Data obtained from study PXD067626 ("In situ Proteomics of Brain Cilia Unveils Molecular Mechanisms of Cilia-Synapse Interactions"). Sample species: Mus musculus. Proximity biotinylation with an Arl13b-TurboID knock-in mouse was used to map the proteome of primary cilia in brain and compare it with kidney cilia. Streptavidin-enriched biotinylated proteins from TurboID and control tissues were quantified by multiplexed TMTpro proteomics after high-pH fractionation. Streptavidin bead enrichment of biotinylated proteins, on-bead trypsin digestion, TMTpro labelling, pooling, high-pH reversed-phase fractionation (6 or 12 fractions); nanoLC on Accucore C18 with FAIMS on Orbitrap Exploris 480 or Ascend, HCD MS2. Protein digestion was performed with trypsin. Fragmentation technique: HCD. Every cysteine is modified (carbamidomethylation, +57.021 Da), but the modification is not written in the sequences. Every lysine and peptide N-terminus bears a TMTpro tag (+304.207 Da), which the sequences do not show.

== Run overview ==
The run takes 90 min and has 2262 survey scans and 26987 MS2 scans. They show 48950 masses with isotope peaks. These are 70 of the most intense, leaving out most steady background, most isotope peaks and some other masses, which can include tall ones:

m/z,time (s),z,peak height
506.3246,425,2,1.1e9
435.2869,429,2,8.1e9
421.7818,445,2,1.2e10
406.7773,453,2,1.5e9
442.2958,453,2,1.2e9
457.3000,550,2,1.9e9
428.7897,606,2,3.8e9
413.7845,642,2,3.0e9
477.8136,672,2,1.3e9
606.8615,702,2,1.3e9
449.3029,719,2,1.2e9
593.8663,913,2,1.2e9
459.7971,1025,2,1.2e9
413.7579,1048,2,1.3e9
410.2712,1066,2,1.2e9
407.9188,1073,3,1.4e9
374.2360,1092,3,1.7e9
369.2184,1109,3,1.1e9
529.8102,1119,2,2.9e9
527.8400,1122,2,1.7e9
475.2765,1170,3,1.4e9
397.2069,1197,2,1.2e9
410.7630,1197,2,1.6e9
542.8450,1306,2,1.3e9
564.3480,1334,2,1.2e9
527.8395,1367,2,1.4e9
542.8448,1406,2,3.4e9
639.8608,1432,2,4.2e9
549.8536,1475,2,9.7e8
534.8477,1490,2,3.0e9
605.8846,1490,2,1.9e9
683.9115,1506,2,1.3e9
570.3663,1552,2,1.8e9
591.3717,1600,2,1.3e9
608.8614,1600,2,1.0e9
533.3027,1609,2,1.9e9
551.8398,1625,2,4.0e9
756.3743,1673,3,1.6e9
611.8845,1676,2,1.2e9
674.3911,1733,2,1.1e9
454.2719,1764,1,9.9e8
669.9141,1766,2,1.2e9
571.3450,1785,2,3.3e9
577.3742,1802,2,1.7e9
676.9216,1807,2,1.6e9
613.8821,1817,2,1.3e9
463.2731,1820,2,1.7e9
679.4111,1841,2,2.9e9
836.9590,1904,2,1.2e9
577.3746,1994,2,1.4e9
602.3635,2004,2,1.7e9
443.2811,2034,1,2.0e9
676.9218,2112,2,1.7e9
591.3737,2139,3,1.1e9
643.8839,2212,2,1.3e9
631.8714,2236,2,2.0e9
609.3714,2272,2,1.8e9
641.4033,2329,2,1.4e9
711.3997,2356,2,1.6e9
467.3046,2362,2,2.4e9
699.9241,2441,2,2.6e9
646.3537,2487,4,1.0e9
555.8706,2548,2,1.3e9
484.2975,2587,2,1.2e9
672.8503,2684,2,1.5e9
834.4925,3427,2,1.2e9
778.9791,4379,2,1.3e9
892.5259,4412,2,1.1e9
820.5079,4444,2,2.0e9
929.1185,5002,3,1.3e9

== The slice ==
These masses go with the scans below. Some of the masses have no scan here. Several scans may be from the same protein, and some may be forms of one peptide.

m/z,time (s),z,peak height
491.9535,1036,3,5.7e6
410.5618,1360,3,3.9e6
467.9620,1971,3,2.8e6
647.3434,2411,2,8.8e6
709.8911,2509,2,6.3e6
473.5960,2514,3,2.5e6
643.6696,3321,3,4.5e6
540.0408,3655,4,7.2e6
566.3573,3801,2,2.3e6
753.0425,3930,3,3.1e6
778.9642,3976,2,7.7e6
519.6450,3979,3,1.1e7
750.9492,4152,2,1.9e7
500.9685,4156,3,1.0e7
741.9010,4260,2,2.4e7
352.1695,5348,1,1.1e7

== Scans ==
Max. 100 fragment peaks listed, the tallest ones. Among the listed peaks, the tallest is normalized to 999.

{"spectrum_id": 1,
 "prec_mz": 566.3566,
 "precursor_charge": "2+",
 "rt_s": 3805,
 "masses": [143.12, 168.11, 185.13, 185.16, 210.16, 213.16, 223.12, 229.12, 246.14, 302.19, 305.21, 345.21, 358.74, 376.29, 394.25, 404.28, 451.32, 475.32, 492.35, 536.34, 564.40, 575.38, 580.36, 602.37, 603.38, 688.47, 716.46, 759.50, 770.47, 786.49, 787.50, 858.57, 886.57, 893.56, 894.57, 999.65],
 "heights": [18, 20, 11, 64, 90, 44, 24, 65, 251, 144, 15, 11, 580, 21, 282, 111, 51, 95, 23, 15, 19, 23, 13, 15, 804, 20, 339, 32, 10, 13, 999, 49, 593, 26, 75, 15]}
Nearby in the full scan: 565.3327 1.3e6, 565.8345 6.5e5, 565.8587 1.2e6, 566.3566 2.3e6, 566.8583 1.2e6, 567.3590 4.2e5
Peptide call: VAQLAVIN
Match confidence: 99%
Could also be: none in contention
Source protein: Neurofibromin (Nf1, Q04690)
Matched peaks: y2+ = 246.14; y3+ = 345.21; b1+ = 404.28; b2+ = 475.32; b3+ = 603.38; b4+ = 716.46; b5+ = 787.50; b6+ = 886.57; b7+ = 999.65; y2-NH3+ = 229.12; b5-NH3+ = 770.47; a1+ = 376.29; a3+ = 575.38; a4+ = 688.47; a5+ = 759.50; a6+ = 858.57; internal LA = 185.13; internal VI-CO = 185.16; internal VI = 213.16; whole tag = 305.21

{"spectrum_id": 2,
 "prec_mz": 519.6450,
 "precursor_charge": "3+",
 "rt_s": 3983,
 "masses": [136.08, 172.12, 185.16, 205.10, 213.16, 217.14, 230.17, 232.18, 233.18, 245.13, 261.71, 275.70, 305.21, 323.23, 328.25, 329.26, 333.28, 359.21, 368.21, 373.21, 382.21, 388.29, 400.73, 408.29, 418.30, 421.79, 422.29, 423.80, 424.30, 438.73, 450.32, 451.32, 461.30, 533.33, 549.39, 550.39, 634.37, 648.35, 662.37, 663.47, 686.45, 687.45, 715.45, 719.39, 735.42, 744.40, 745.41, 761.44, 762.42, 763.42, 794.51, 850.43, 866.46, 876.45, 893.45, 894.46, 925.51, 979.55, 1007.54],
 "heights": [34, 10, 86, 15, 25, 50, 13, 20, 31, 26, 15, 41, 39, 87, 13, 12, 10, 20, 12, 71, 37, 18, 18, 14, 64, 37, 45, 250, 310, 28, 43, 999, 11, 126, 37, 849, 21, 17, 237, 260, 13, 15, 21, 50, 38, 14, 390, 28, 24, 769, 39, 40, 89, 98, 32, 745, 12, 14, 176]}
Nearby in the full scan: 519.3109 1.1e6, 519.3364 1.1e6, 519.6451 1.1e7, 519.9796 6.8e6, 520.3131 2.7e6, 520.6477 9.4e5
Peptide call: LDETMLVK
Match confidence: 99%
Could also be: none in contention
Source protein: Neurofibromin (Nf1, Q04690)
Matched peaks: y1+ = 451.32; y2+ = 550.39; y2++ = 275.70; y3+ = 663.47; y4+ = 794.51; b1+ = 418.30; b2+ = 533.33; b3+ = 662.37; b4+ = 763.42; b5+ = 894.46; b6+ = 1007.54; b4-H2O+ = 745.41; b5-H2O+ = 876.45; a3+ = 634.37; a4+ = 735.42; a5+ = 866.46; a6+ = 979.55; internal LV-CO = 185.16; internal LV = 213.16; internal ML-CO = 217.14; internal ML = 245.13; whole tag = 305.21

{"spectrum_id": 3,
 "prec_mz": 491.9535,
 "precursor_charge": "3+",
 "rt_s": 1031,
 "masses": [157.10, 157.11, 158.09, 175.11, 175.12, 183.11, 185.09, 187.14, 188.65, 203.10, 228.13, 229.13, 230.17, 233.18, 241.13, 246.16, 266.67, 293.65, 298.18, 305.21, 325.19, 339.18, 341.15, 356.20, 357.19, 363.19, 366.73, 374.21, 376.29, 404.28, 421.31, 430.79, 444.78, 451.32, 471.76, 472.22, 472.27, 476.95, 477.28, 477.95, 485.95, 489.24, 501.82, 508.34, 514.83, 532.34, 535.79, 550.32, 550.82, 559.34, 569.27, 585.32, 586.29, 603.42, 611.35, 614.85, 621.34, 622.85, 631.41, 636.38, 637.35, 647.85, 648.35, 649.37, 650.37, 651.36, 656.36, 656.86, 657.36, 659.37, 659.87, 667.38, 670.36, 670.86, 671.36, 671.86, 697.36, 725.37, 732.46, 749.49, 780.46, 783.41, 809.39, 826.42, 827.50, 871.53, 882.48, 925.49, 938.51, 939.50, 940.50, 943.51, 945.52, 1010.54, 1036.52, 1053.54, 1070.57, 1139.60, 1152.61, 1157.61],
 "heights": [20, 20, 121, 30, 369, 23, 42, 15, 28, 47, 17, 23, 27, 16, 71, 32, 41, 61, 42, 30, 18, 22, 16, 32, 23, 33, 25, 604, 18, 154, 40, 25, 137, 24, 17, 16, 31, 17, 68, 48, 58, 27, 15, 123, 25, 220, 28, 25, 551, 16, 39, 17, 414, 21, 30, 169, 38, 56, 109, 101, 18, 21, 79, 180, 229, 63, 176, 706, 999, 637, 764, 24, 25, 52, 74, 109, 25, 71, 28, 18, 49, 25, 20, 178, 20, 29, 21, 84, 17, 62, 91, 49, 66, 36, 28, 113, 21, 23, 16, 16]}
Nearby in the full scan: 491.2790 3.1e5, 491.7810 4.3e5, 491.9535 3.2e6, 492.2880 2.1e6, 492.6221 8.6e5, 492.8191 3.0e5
Peptide call: VQVTRPDQAR
Match confidence: 99%
Could also be: none in contention
Source protein: Cannabinoid receptor 1 (Cnr1, P47746)
Matched peaks: y1+ = 175.12; y2+ = 246.16; y3+ = 374.21; y4+ = 489.24; y5+ = 586.29; y5++ = 293.65; y8++ = 471.76; y9+ = 1070.57; y9++ = 535.79; b1+ = 404.28; b2+ = 532.34; b3+ = 631.41; b4+ = 732.46; b5++ = 444.78; b7++ = 550.82; b8++ = 614.85; b9++ = 650.37; y1-H2O+ = 157.11; y1-NH3+ = 158.09; y2-NH3+ = 229.13; y3-H2O+ = 356.20; y3-NH3+ = 357.19; y4-NH3+ = 472.22; y5-NH3+ = 569.27; y6-NH3+ = 725.37; y6-NH3++ = 363.19; y7-NH3+ = 826.42; y8-NH3+ = 925.49; y9-NH3+ = 1053.54; b5-NH3+ = 871.53; a1+ = 376.29; a3+ = 603.42; parent-H2O+++ = 485.95; internal QV = 228.13; internal PDQ = 341.15; whole tag = 305.21

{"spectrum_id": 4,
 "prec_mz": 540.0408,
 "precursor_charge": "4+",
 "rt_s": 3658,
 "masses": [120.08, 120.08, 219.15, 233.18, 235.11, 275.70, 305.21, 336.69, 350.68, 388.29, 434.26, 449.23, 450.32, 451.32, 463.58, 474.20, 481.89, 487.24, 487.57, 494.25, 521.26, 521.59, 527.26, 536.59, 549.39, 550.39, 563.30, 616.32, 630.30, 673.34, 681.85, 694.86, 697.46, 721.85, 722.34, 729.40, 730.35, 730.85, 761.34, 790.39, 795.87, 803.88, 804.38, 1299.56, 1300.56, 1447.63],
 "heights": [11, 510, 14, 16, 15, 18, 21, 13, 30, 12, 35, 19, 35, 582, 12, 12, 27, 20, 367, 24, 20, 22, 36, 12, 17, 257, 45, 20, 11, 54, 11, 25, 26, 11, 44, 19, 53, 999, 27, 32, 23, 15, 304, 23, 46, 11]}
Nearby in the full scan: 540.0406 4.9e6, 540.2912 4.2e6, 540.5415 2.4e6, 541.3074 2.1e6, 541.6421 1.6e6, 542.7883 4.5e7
Peptide call: EEHMRPFNDFVK
Match confidence: 99%
Could also be: none in contention
Source protein: Neurofibromin (Nf1, Q04690)
Matched peaks: y1+ = 451.32; y2+ = 550.39; y2++ = 275.70; y3+ = 697.46; y9++ = 729.40; b1+ = 434.26; b2+ = 563.30; b3++ = 350.68; b5++ = 494.25; b7++ = 616.32; b8++ = 673.34; b8+++ = 449.23; b9++ = 730.85; b9+++ = 487.57; b10++ = 804.38; b10+++ = 536.59; b9-H2O++ = 721.85; b9-NH3++ = 722.34; b10-NH3++ = 795.87; internal PFND = 474.20; F immonium = 120.08; whole tag = 305.21

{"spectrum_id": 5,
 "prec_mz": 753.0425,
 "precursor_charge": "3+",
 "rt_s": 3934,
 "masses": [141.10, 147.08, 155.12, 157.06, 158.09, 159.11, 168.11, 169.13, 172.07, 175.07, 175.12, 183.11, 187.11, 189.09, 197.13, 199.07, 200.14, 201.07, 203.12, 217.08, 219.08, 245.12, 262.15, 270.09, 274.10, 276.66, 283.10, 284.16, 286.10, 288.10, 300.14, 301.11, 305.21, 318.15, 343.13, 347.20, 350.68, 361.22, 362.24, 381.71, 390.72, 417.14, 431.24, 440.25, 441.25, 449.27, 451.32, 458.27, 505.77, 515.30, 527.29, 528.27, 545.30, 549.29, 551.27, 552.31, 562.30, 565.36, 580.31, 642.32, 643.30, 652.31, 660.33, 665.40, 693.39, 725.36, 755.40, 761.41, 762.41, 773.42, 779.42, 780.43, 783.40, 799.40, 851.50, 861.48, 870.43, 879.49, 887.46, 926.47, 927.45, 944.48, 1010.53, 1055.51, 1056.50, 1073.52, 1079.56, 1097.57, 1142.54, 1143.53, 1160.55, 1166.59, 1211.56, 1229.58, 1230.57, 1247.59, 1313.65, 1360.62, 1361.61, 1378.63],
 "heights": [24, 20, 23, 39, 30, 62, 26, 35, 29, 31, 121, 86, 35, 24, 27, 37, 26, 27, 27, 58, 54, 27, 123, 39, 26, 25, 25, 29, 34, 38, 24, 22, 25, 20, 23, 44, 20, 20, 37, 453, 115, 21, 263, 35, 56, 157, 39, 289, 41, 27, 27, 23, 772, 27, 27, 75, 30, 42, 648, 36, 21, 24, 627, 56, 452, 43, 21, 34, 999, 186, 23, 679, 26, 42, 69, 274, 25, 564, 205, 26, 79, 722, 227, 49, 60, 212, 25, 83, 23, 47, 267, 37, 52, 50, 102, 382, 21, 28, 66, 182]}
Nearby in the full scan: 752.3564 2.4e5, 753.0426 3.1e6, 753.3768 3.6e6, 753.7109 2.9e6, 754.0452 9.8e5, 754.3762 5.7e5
Peptide call: GSMISVMSSEGNIDSPVSR
Match confidence: 99%
Could also be: none in contention
Source protein: Neurofibromin (Nf1, Q04690)
Matched peaks: y1+ = 175.12; y2+ = 262.15; y3+ = 361.22; y4+ = 458.27; y5+ = 545.30; y6+ = 660.33; y7+ = 773.42; y8+ = 887.46; y9+ = 944.48; y10+ = 1073.52; y11+ = 1160.55; y12+ = 1247.59; y13+ = 1378.63; b1+ = 362.24; b2+ = 449.27; b3+ = 580.31; b4+ = 693.39; b5+ = 780.43; b6+ = 879.49; b7+ = 1010.53; b8+ = 1097.57; b10+ = 1313.65; y1-NH3+ = 158.09; y2-NH3+ = 245.12; y4-NH3+ = 441.25; y5-H2O+ = 527.29; y5-NH3+ = 528.27; y6-H2O+ = 642.32; y6-NH3+ = 643.30; y7-H2O+ = 755.40; y8-NH3+ = 870.43; y9-H2O+ = 926.47; y9-NH3+ = 927.45; y10-H2O+ = 1055.51; y10-NH3+ = 1056.50; y11-H2O+ = 1142.54; y11-NH3+ = 1143.53; y12-H2O+ = 1229.58; y12-NH3+ = 1230.57; y13-H2O+ = 1360.62; y13-NH3+ = 1361.61; b3-H2O+ = 562.30; b5-H2O+ = 762.41; b6-H2O+ = 861.48; b8-H2O+ = 1079.56; b9-H2O+ = 1166.59; a3+ = 552.31; a4+ = 665.40; a6+ = 851.50; internal SS-CO = 147.08; internal SS-H2O = 157.06; internal SV-CO = 159.11; internal PV-CO = 169.13; internal GN = 172.07; internal SS = 175.07; internal SV = 187.11; internal SE-CO = 189.09; internal PV = 197.13; internal SE-H2O = 199.07; internal SM-H2O = 201.07; internal SE = 217.08; internal SM = 219.08; internal SEG = 274.10; internal EGN-H2O = 283.10; internal SPV = 284.16; internal SVM-H2O = 300.14; internal EGN = 301.11; internal SVM = 318.15; whole tag = 305.21

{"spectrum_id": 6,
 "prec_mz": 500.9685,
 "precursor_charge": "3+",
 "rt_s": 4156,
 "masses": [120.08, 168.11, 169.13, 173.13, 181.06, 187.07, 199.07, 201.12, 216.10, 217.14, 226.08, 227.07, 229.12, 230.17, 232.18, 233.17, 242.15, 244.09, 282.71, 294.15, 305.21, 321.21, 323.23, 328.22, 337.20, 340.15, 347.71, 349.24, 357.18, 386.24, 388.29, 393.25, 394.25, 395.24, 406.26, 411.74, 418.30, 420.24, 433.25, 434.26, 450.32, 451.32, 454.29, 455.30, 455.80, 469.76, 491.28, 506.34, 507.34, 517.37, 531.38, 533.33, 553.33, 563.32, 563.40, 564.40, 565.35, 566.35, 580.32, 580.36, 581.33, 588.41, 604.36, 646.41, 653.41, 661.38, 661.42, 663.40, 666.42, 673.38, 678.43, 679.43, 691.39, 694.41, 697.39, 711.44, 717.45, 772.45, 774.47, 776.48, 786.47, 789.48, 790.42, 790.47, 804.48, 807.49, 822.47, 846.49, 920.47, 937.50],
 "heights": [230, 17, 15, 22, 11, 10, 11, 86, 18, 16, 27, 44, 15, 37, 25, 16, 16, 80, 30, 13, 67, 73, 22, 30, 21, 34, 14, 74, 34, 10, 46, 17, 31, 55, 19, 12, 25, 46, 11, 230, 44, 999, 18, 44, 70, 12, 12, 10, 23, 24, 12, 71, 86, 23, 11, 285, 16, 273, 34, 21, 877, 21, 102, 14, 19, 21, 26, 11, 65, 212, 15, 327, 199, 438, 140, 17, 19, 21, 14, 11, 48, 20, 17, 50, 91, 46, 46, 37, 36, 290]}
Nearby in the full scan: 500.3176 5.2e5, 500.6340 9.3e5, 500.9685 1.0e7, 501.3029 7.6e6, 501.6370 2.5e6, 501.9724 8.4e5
Peptide call: EFLQDLK
Match confidence: 98%
Could also be: none in contention
Source protein: Acidic fibroblast growth factor intracellular-binding protein (Fibp, Q9JI19)
Matched peaks: y1+ = 451.32; y2+ = 564.40; y2++ = 282.71; y3+ = 679.43; y4+ = 807.49; b1+ = 434.26; b2+ = 581.33; b3+ = 694.41; b4+ = 822.47; b5+ = 937.50; y3-H2O+ = 661.42; y4-H2O+ = 789.48; y4-H2O++ = 395.24; b2-H2O+ = 563.32; b5-NH3+ = 920.47; a1+ = 406.26; a2+ = 553.33; a3+ = 666.42; internal DL-CO = 201.12; internal QD-CO = 216.10; internal DL = 229.12; internal LQ = 242.15; internal QD = 244.09; internal LQD = 357.18; F immonium = 120.08; whole tag = 305.21

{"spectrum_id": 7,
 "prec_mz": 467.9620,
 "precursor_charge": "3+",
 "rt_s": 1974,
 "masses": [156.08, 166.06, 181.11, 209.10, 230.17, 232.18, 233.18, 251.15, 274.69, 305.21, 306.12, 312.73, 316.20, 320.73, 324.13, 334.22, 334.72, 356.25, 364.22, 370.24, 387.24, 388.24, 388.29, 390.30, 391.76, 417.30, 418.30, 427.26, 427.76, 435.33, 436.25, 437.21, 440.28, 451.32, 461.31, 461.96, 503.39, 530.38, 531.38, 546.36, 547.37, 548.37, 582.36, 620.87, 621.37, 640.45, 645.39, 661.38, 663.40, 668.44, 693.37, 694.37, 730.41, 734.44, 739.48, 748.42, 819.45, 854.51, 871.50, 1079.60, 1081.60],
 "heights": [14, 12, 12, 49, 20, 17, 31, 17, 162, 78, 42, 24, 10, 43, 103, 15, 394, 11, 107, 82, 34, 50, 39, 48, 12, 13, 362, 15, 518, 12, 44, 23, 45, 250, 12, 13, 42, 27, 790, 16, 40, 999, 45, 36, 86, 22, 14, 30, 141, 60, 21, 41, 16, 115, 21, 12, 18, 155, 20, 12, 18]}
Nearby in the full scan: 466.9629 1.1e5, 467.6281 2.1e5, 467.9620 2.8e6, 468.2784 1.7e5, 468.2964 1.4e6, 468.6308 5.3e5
Peptide call: LIHADPK
Match confidence: 99%
Could also be: none in contention
Source protein: Neurofibromin (Nf1, Q04690)
Matched peaks: y1+ = 451.32; y2+ = 548.37; y2++ = 274.69; y3+ = 663.40; y4+ = 734.44; y5+ = 871.50; y5++ = 436.25; b1+ = 418.30; b2+ = 531.38; b3+ = 668.44; b3++ = 334.72; b4+ = 739.48; b4++ = 370.24; b5+ = 854.51; b5++ = 427.76; y3-H2O+ = 645.39; a1+ = 390.30; a2+ = 503.39; a3+ = 640.45; parent-H2O+++ = 461.96; internal HA-CO = 181.11; internal HA = 209.10; internal IH = 251.15; internal HAD = 324.13; internal IHAD = 437.21; whole tag = 305.21

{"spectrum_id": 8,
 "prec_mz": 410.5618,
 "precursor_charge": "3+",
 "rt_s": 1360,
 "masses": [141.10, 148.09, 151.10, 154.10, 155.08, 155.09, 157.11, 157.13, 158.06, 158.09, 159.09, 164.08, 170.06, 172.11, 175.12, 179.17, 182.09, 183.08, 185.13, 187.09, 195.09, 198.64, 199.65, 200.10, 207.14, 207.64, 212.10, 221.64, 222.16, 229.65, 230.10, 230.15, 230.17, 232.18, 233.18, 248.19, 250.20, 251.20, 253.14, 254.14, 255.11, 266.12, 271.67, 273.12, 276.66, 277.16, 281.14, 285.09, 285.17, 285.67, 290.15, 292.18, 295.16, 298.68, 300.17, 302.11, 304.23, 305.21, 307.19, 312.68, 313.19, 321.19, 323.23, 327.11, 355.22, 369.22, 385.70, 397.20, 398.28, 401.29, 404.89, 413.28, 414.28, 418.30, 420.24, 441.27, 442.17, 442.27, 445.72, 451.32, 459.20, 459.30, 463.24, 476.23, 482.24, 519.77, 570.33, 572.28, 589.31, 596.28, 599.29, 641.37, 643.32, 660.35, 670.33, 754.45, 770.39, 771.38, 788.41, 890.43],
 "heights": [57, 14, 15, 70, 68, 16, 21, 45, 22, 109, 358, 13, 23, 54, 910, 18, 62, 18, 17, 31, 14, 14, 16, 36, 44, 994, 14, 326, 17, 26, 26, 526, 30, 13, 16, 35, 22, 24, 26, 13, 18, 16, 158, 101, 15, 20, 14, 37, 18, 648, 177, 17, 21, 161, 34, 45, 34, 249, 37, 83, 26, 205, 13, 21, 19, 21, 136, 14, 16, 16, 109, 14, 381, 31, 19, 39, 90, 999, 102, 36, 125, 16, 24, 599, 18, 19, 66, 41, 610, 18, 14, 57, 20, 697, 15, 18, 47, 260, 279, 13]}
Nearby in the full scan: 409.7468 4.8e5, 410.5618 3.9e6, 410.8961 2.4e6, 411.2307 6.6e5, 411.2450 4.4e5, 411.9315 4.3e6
Peptide call: HQALWDR
Match confidence: 99%
Could also be: none in contention
Source protein: Acidic fibroblast growth factor intracellular-binding protein (Fibp, Q9JI19)
Matched peaks: y1+ = 175.12; y2+ = 290.15; y3+ = 476.23; y4+ = 589.31; y4++ = 295.16; y5+ = 660.35; y6+ = 788.41; b1+ = 442.27; b1++ = 221.64; b2+ = 570.33; b2++ = 285.67; b3+ = 641.37; b3++ = 321.19; b4+ = 754.45; y1-H2O+ = 157.11; y1-NH3+ = 158.09; y2-NH3+ = 273.12; y3-NH3+ = 459.20; y3-NH3++ = 230.10; y4-NH3+ = 572.28; y5-NH3+ = 643.32; y6-H2O+ = 770.39; y6-NH3+ = 771.38; y6-H2O++ = 385.70; b2-H2O++ = 276.66; b2-NH3++ = 277.16; b3-NH3++ = 312.68; b4-NH3++ = 369.22; b6-NH3++ = 519.77; a1+ = 414.28; parent-NH3+++ = 404.89; internal AL-CO = 157.13; internal QA-CO = 172.11; internal AL = 185.13; internal QA = 200.10; internal LW = 300.17; internal WD = 302.11; internal QAL = 313.19; W immonium = 159.09; whole tag = 305.21

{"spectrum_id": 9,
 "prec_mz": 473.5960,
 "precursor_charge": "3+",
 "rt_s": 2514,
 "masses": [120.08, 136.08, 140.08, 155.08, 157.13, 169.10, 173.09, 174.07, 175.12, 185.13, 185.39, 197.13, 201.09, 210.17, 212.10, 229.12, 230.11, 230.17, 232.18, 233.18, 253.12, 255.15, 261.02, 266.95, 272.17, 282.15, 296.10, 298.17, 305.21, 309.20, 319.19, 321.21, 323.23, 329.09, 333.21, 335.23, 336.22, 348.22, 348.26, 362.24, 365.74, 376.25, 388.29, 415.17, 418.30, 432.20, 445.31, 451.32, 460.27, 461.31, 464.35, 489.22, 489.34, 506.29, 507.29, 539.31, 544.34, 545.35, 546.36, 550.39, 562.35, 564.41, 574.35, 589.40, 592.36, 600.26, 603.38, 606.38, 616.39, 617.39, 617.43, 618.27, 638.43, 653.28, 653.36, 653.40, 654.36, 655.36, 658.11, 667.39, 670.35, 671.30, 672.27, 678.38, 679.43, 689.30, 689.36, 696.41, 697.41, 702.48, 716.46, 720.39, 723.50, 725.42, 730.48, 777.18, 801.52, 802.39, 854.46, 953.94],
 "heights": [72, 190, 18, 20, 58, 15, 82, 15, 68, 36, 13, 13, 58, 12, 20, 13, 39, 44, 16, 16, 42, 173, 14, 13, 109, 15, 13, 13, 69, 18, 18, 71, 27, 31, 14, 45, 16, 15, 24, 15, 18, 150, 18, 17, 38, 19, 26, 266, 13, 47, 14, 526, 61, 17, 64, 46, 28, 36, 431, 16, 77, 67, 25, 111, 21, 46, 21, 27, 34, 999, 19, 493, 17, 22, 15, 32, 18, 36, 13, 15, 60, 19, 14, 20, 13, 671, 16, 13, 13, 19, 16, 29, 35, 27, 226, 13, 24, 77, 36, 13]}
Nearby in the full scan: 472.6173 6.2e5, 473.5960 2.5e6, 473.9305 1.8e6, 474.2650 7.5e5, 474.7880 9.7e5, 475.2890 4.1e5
Peptide call: ALGALAEGCPR
Match confidence: 99%
Could also be: none in contention
Source protein: F-box/LRR-repeat protein 15 (Fbxl15, Q91W61)
Matched peaks: y1+ = 175.12; y2+ = 272.17; y3+ = 432.20; y4+ = 489.22; y5+ = 618.27; y6+ = 689.30; y7+ = 802.39; b1+ = 376.25; b2+ = 489.34; b3+ = 546.36; b4+ = 617.39; b5+ = 730.48; b6+ = 801.52; y2-NH3+ = 255.15; y3-NH3+ = 415.17; y5-H2O+ = 600.26; y6-H2O+ = 671.30; y6-NH3+ = 672.27; a1+ = 348.26; a4+ = 589.40; a5+ = 702.48; internal AL-CO = 157.13; internal AE-CO = 173.09; internal AL = 185.13; internal AE = 201.09; whole tag = 305.21

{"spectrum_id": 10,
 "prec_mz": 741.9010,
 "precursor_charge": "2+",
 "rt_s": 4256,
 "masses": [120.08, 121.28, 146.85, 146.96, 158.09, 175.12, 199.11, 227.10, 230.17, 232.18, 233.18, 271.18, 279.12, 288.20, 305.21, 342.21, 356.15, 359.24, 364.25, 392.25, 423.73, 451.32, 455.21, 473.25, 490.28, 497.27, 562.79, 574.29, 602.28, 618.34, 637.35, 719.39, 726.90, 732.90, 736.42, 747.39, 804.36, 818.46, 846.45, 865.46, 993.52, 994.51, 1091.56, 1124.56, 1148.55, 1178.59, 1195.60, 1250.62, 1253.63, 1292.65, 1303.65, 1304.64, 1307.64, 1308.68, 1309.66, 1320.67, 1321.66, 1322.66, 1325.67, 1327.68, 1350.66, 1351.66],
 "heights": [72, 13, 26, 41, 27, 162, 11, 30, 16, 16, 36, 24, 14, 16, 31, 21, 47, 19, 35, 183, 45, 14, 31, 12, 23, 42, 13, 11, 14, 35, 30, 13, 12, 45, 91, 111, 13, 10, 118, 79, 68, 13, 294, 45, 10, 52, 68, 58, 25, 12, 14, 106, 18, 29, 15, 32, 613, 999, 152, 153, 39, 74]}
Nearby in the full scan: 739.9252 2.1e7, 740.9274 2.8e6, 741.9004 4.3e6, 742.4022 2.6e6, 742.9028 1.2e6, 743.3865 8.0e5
Peptide call: SPEEVFMAIR
Match confidence: 99%
Could also be: none in contention
Source protein: Neurofibromin (Nf1, Q04690)
Matched peaks: y1+ = 175.12; y2+ = 288.20; y3+ = 359.24; y4+ = 490.28; y5+ = 637.35; y6+ = 736.42; y7+ = 865.46; y8+ = 994.51; y9+ = 1091.56; b1+ = 392.25; b3+ = 618.34; b4+ = 747.39; b5+ = 846.45; b6+ = 993.52; b7+ = 1124.56; b8+ = 1195.60; b9+ = 1308.68; y1-NH3+ = 158.09; y2-NH3+ = 271.18; y3-NH3+ = 342.21; y4-NH3+ = 473.25; y6-NH3+ = 719.39; a1+ = 364.25; a5+ = 818.46; parent-H2O++ = 732.90; internal PEE = 356.15; internal PEEV = 455.21; internal PEEVF = 602.28; F immonium = 120.08; whole tag = 305.21

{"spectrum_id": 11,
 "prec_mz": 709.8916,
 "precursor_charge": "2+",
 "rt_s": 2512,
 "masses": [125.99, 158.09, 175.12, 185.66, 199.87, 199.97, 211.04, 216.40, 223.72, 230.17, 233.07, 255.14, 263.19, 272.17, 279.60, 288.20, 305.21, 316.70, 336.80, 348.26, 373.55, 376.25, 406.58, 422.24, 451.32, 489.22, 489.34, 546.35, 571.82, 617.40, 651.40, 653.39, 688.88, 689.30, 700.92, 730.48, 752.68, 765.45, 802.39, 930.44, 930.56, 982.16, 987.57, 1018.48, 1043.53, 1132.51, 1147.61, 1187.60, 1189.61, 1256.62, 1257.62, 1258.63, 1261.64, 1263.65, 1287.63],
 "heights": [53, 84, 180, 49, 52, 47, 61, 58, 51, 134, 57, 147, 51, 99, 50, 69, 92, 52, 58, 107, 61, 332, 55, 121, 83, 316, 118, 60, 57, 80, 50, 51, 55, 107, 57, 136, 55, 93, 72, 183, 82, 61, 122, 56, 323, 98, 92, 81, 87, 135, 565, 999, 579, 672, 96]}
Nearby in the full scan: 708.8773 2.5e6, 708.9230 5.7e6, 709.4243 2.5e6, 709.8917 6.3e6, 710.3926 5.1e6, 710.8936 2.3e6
Same neutral mass as scan 9, at another charge and at about the same time. The peaks in common include scan 9's b3+, b4+, b5+, y1+, y2+, y4+, y6+ and y7+.
Peptide call: ALGALAEGCPR
Match confidence: 99%
Could also be: none in contention
Source protein: F-box/LRR-repeat protein 15 (Fbxl15, Q91W61)
Matched peaks: y1+ = 175.12; y2+ = 272.17; y4+ = 489.22; y6+ = 689.30; y7+ = 802.39; y9+ = 930.44; y10+ = 1043.53; b1+ = 376.25; b2+ = 489.34; b3+ = 546.35; b4+ = 617.40; b5+ = 730.48; b7+ = 930.56; b8+ = 987.57; b9+ = 1147.61; y1-NH3+ = 158.09; y2-NH3+ = 255.14; a1+ = 348.26; whole tag = 305.21

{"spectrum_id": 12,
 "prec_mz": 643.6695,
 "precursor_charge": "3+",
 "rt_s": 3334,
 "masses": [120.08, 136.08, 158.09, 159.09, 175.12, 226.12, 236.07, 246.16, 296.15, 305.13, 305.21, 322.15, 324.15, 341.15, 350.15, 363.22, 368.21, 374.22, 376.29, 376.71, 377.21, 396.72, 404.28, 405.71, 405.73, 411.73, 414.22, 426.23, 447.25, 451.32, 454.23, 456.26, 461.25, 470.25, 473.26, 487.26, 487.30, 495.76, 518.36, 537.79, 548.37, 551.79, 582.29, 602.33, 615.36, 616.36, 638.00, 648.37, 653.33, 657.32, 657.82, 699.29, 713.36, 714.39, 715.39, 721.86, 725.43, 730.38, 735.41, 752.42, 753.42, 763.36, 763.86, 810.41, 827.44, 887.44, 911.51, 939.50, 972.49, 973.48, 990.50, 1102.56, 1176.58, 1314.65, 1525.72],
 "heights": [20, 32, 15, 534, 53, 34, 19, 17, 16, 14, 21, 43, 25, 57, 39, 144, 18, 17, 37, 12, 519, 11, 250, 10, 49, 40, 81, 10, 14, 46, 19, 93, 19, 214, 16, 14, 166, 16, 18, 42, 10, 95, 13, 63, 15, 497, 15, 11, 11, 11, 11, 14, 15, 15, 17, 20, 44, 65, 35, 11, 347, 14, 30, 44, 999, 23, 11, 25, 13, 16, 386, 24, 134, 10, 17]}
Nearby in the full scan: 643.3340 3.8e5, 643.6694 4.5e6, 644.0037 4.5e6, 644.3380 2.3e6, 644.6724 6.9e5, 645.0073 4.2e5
Peptide call: VPDHWYPQDLQAR
Match confidence: 99%
Could also be: none in contention
Source protein: Glutathione S-transferase theta-1 (Gstt1, Q64471)
Matched peaks: y1+ = 175.12; y2+ = 246.16; y3+ = 374.22; y4+ = 487.30; y5+ = 602.33; y6+ = 730.38; y7+ = 827.44; y7++ = 414.22; y8+ = 990.50; y8++ = 495.76; y9+ = 1176.58; y10++ = 657.32; y12+ = 1525.72; y12++ = 763.36; b1+ = 404.28; b3+ = 616.36; b4+ = 753.42; b4++ = 377.21; b5+ = 939.50; b5++ = 470.25; b6+ = 1102.56; b6++ = 551.79; b9++ = 721.86; y1-NH3+ = 158.09; y6-NH3+ = 713.36; y7-NH3+ = 810.41; y7-NH3++ = 405.71; y8-H2O+ = 972.49; y8-NH3+ = 973.48; b4-H2O+ = 735.41; b4-H2O++ = 368.21; b5-H2O++ = 461.25; a1+ = 376.29; a4+ = 725.43; a5+ = 911.51; internal PQ = 226.12; internal HW-CO = 296.15; internal HW = 324.15; internal PQD = 341.15; internal PDH = 350.15; internal PQDL = 454.23; internal PQDLQ = 582.29; internal PQDLQA = 653.33; internal PDHWY = 699.29; Y immonium = 136.08; W immonium = 159.09; whole tag = 305.21; y10++ M+1 = 657.82

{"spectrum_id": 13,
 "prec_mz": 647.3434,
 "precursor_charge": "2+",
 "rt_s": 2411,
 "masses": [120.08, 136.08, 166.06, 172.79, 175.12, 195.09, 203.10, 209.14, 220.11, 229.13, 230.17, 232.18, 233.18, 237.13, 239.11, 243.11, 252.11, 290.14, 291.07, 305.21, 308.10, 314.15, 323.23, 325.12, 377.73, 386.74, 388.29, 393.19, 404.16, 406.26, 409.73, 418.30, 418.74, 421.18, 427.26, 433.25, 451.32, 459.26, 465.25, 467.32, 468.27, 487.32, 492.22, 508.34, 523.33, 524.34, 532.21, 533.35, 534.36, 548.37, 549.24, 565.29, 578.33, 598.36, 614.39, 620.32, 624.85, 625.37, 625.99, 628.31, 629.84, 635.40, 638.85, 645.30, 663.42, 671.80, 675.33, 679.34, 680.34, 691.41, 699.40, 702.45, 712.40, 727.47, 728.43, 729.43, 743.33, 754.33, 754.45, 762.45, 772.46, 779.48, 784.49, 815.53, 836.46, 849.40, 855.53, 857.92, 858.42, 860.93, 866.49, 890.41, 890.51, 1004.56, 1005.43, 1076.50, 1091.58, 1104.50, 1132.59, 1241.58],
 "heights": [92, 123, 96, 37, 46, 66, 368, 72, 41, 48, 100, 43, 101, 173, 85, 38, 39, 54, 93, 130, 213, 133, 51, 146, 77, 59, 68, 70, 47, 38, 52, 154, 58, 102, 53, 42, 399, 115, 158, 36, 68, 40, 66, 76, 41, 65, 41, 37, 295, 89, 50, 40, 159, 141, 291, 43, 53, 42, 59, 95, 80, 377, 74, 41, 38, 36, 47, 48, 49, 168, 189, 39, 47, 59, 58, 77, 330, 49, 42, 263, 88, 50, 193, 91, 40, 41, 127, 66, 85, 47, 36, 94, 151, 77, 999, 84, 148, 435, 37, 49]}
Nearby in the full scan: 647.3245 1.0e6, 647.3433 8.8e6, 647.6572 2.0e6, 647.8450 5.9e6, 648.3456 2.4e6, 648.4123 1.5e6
Peptide call: ICLAQNSPS
Match confidence: 80%
Could also be: another sequence or form (20%)
Source protein: Neurofibromin (Nf1, Q04690), if the peptide is right
Matched peaks: y2+ = 203.10; y3+ = 290.14; b1+ = 418.30; b2+ = 578.33; b3+ = 691.41; b4+ = 762.45; b5+ = 890.51; b6+ = 1004.56; b7+ = 1091.58; a3+ = 663.42; whole tag = 305.21

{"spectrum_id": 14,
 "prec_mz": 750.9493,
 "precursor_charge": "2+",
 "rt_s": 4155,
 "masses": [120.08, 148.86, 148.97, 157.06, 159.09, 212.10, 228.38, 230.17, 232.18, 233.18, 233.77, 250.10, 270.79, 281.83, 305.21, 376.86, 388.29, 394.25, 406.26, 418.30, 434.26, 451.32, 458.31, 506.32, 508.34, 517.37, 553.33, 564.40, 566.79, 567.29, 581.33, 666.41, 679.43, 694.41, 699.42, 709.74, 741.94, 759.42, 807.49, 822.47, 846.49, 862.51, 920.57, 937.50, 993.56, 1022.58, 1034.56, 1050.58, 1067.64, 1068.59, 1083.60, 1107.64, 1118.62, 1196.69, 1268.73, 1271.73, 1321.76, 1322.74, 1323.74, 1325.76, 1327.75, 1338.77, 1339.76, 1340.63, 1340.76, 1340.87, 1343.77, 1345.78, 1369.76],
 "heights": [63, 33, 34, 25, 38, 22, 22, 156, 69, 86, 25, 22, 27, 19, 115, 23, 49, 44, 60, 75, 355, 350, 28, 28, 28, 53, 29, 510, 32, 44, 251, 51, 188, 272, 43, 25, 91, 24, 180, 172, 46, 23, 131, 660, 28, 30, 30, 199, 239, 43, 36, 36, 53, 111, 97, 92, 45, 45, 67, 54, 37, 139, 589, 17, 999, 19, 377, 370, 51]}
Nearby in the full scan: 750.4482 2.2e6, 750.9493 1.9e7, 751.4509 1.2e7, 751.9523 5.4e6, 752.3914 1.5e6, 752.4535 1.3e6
The same neutral mass as scan 6, at another charge and at about the same time. Recurring here: scan 6's b2+, b3+, b4+, b5+, y1+, y2+, y3+ and y4+.
Peptide call: EFLQDLK
Match confidence: 99%
Could also be: none in contention
Source protein: Acidic fibroblast growth factor intracellular-binding protein (Fibp, Q9JI19)
Matched peaks: y1+ = 451.32; y2+ = 564.40; y3+ = 679.43; y4+ = 807.49; y5+ = 920.57; y6+ = 1067.64; b1+ = 434.26; b2+ = 581.33; b3+ = 694.41; b4+ = 822.47; b5+ = 937.50; b6+ = 1050.58; a1+ = 406.26; a2+ = 553.33; a3+ = 666.41; a6+ = 1022.58; parent-H2O++ = 741.94; F immonium = 120.08; whole tag = 305.21

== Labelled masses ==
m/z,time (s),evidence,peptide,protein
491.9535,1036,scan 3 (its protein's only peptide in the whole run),VQVTRPDQAR,Cnr1 (rests on one peptide)
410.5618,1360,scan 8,HQALWDR,Fibp
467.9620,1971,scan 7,LIHADPK,Nf1
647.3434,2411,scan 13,ICLAQNSPS (uncertain),"Nf1, if the peptide is right"
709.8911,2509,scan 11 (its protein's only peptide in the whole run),ALGALAEGCPR,Fbxl15 (rests on one peptide)
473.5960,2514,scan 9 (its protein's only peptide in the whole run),ALGALAEGCPR,Fbxl15 (rests on one peptide)
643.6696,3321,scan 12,VPDHWYPQDLQAR,Gstt1
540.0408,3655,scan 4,EEHMRPFNDFVK,Nf1
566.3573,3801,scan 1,VAQLAVIN,Nf1
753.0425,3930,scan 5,GSMISVMSSEGNIDSPVSR,Nf1
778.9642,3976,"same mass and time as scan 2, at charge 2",LDETMLVK,Nf1
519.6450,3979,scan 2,LDETMLVK,Nf1
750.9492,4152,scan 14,EFLQDLK,Fibp
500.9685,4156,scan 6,EFLQDLK,Fibp
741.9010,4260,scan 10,SPEEVFMAIR,Nf1
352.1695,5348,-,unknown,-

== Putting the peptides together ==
- Scans 1, 2, 4, 5, 7 and 10: 6 peptides of Neurofibromin (Nf1, Q04690). These scans cover residues 104-111, 207-214, 499-505, 877-895, 1460-1471 and 2357-2366 of its 2841 residues. Scan 13 may belong here too.
- Scans 6, 8 and 14: 2 peptides of Acidic fibroblast growth factor intracellular-binding protein (Fibp, Q9JI19). These scans cover residues 229-235 and 336-342 of its 357 residues.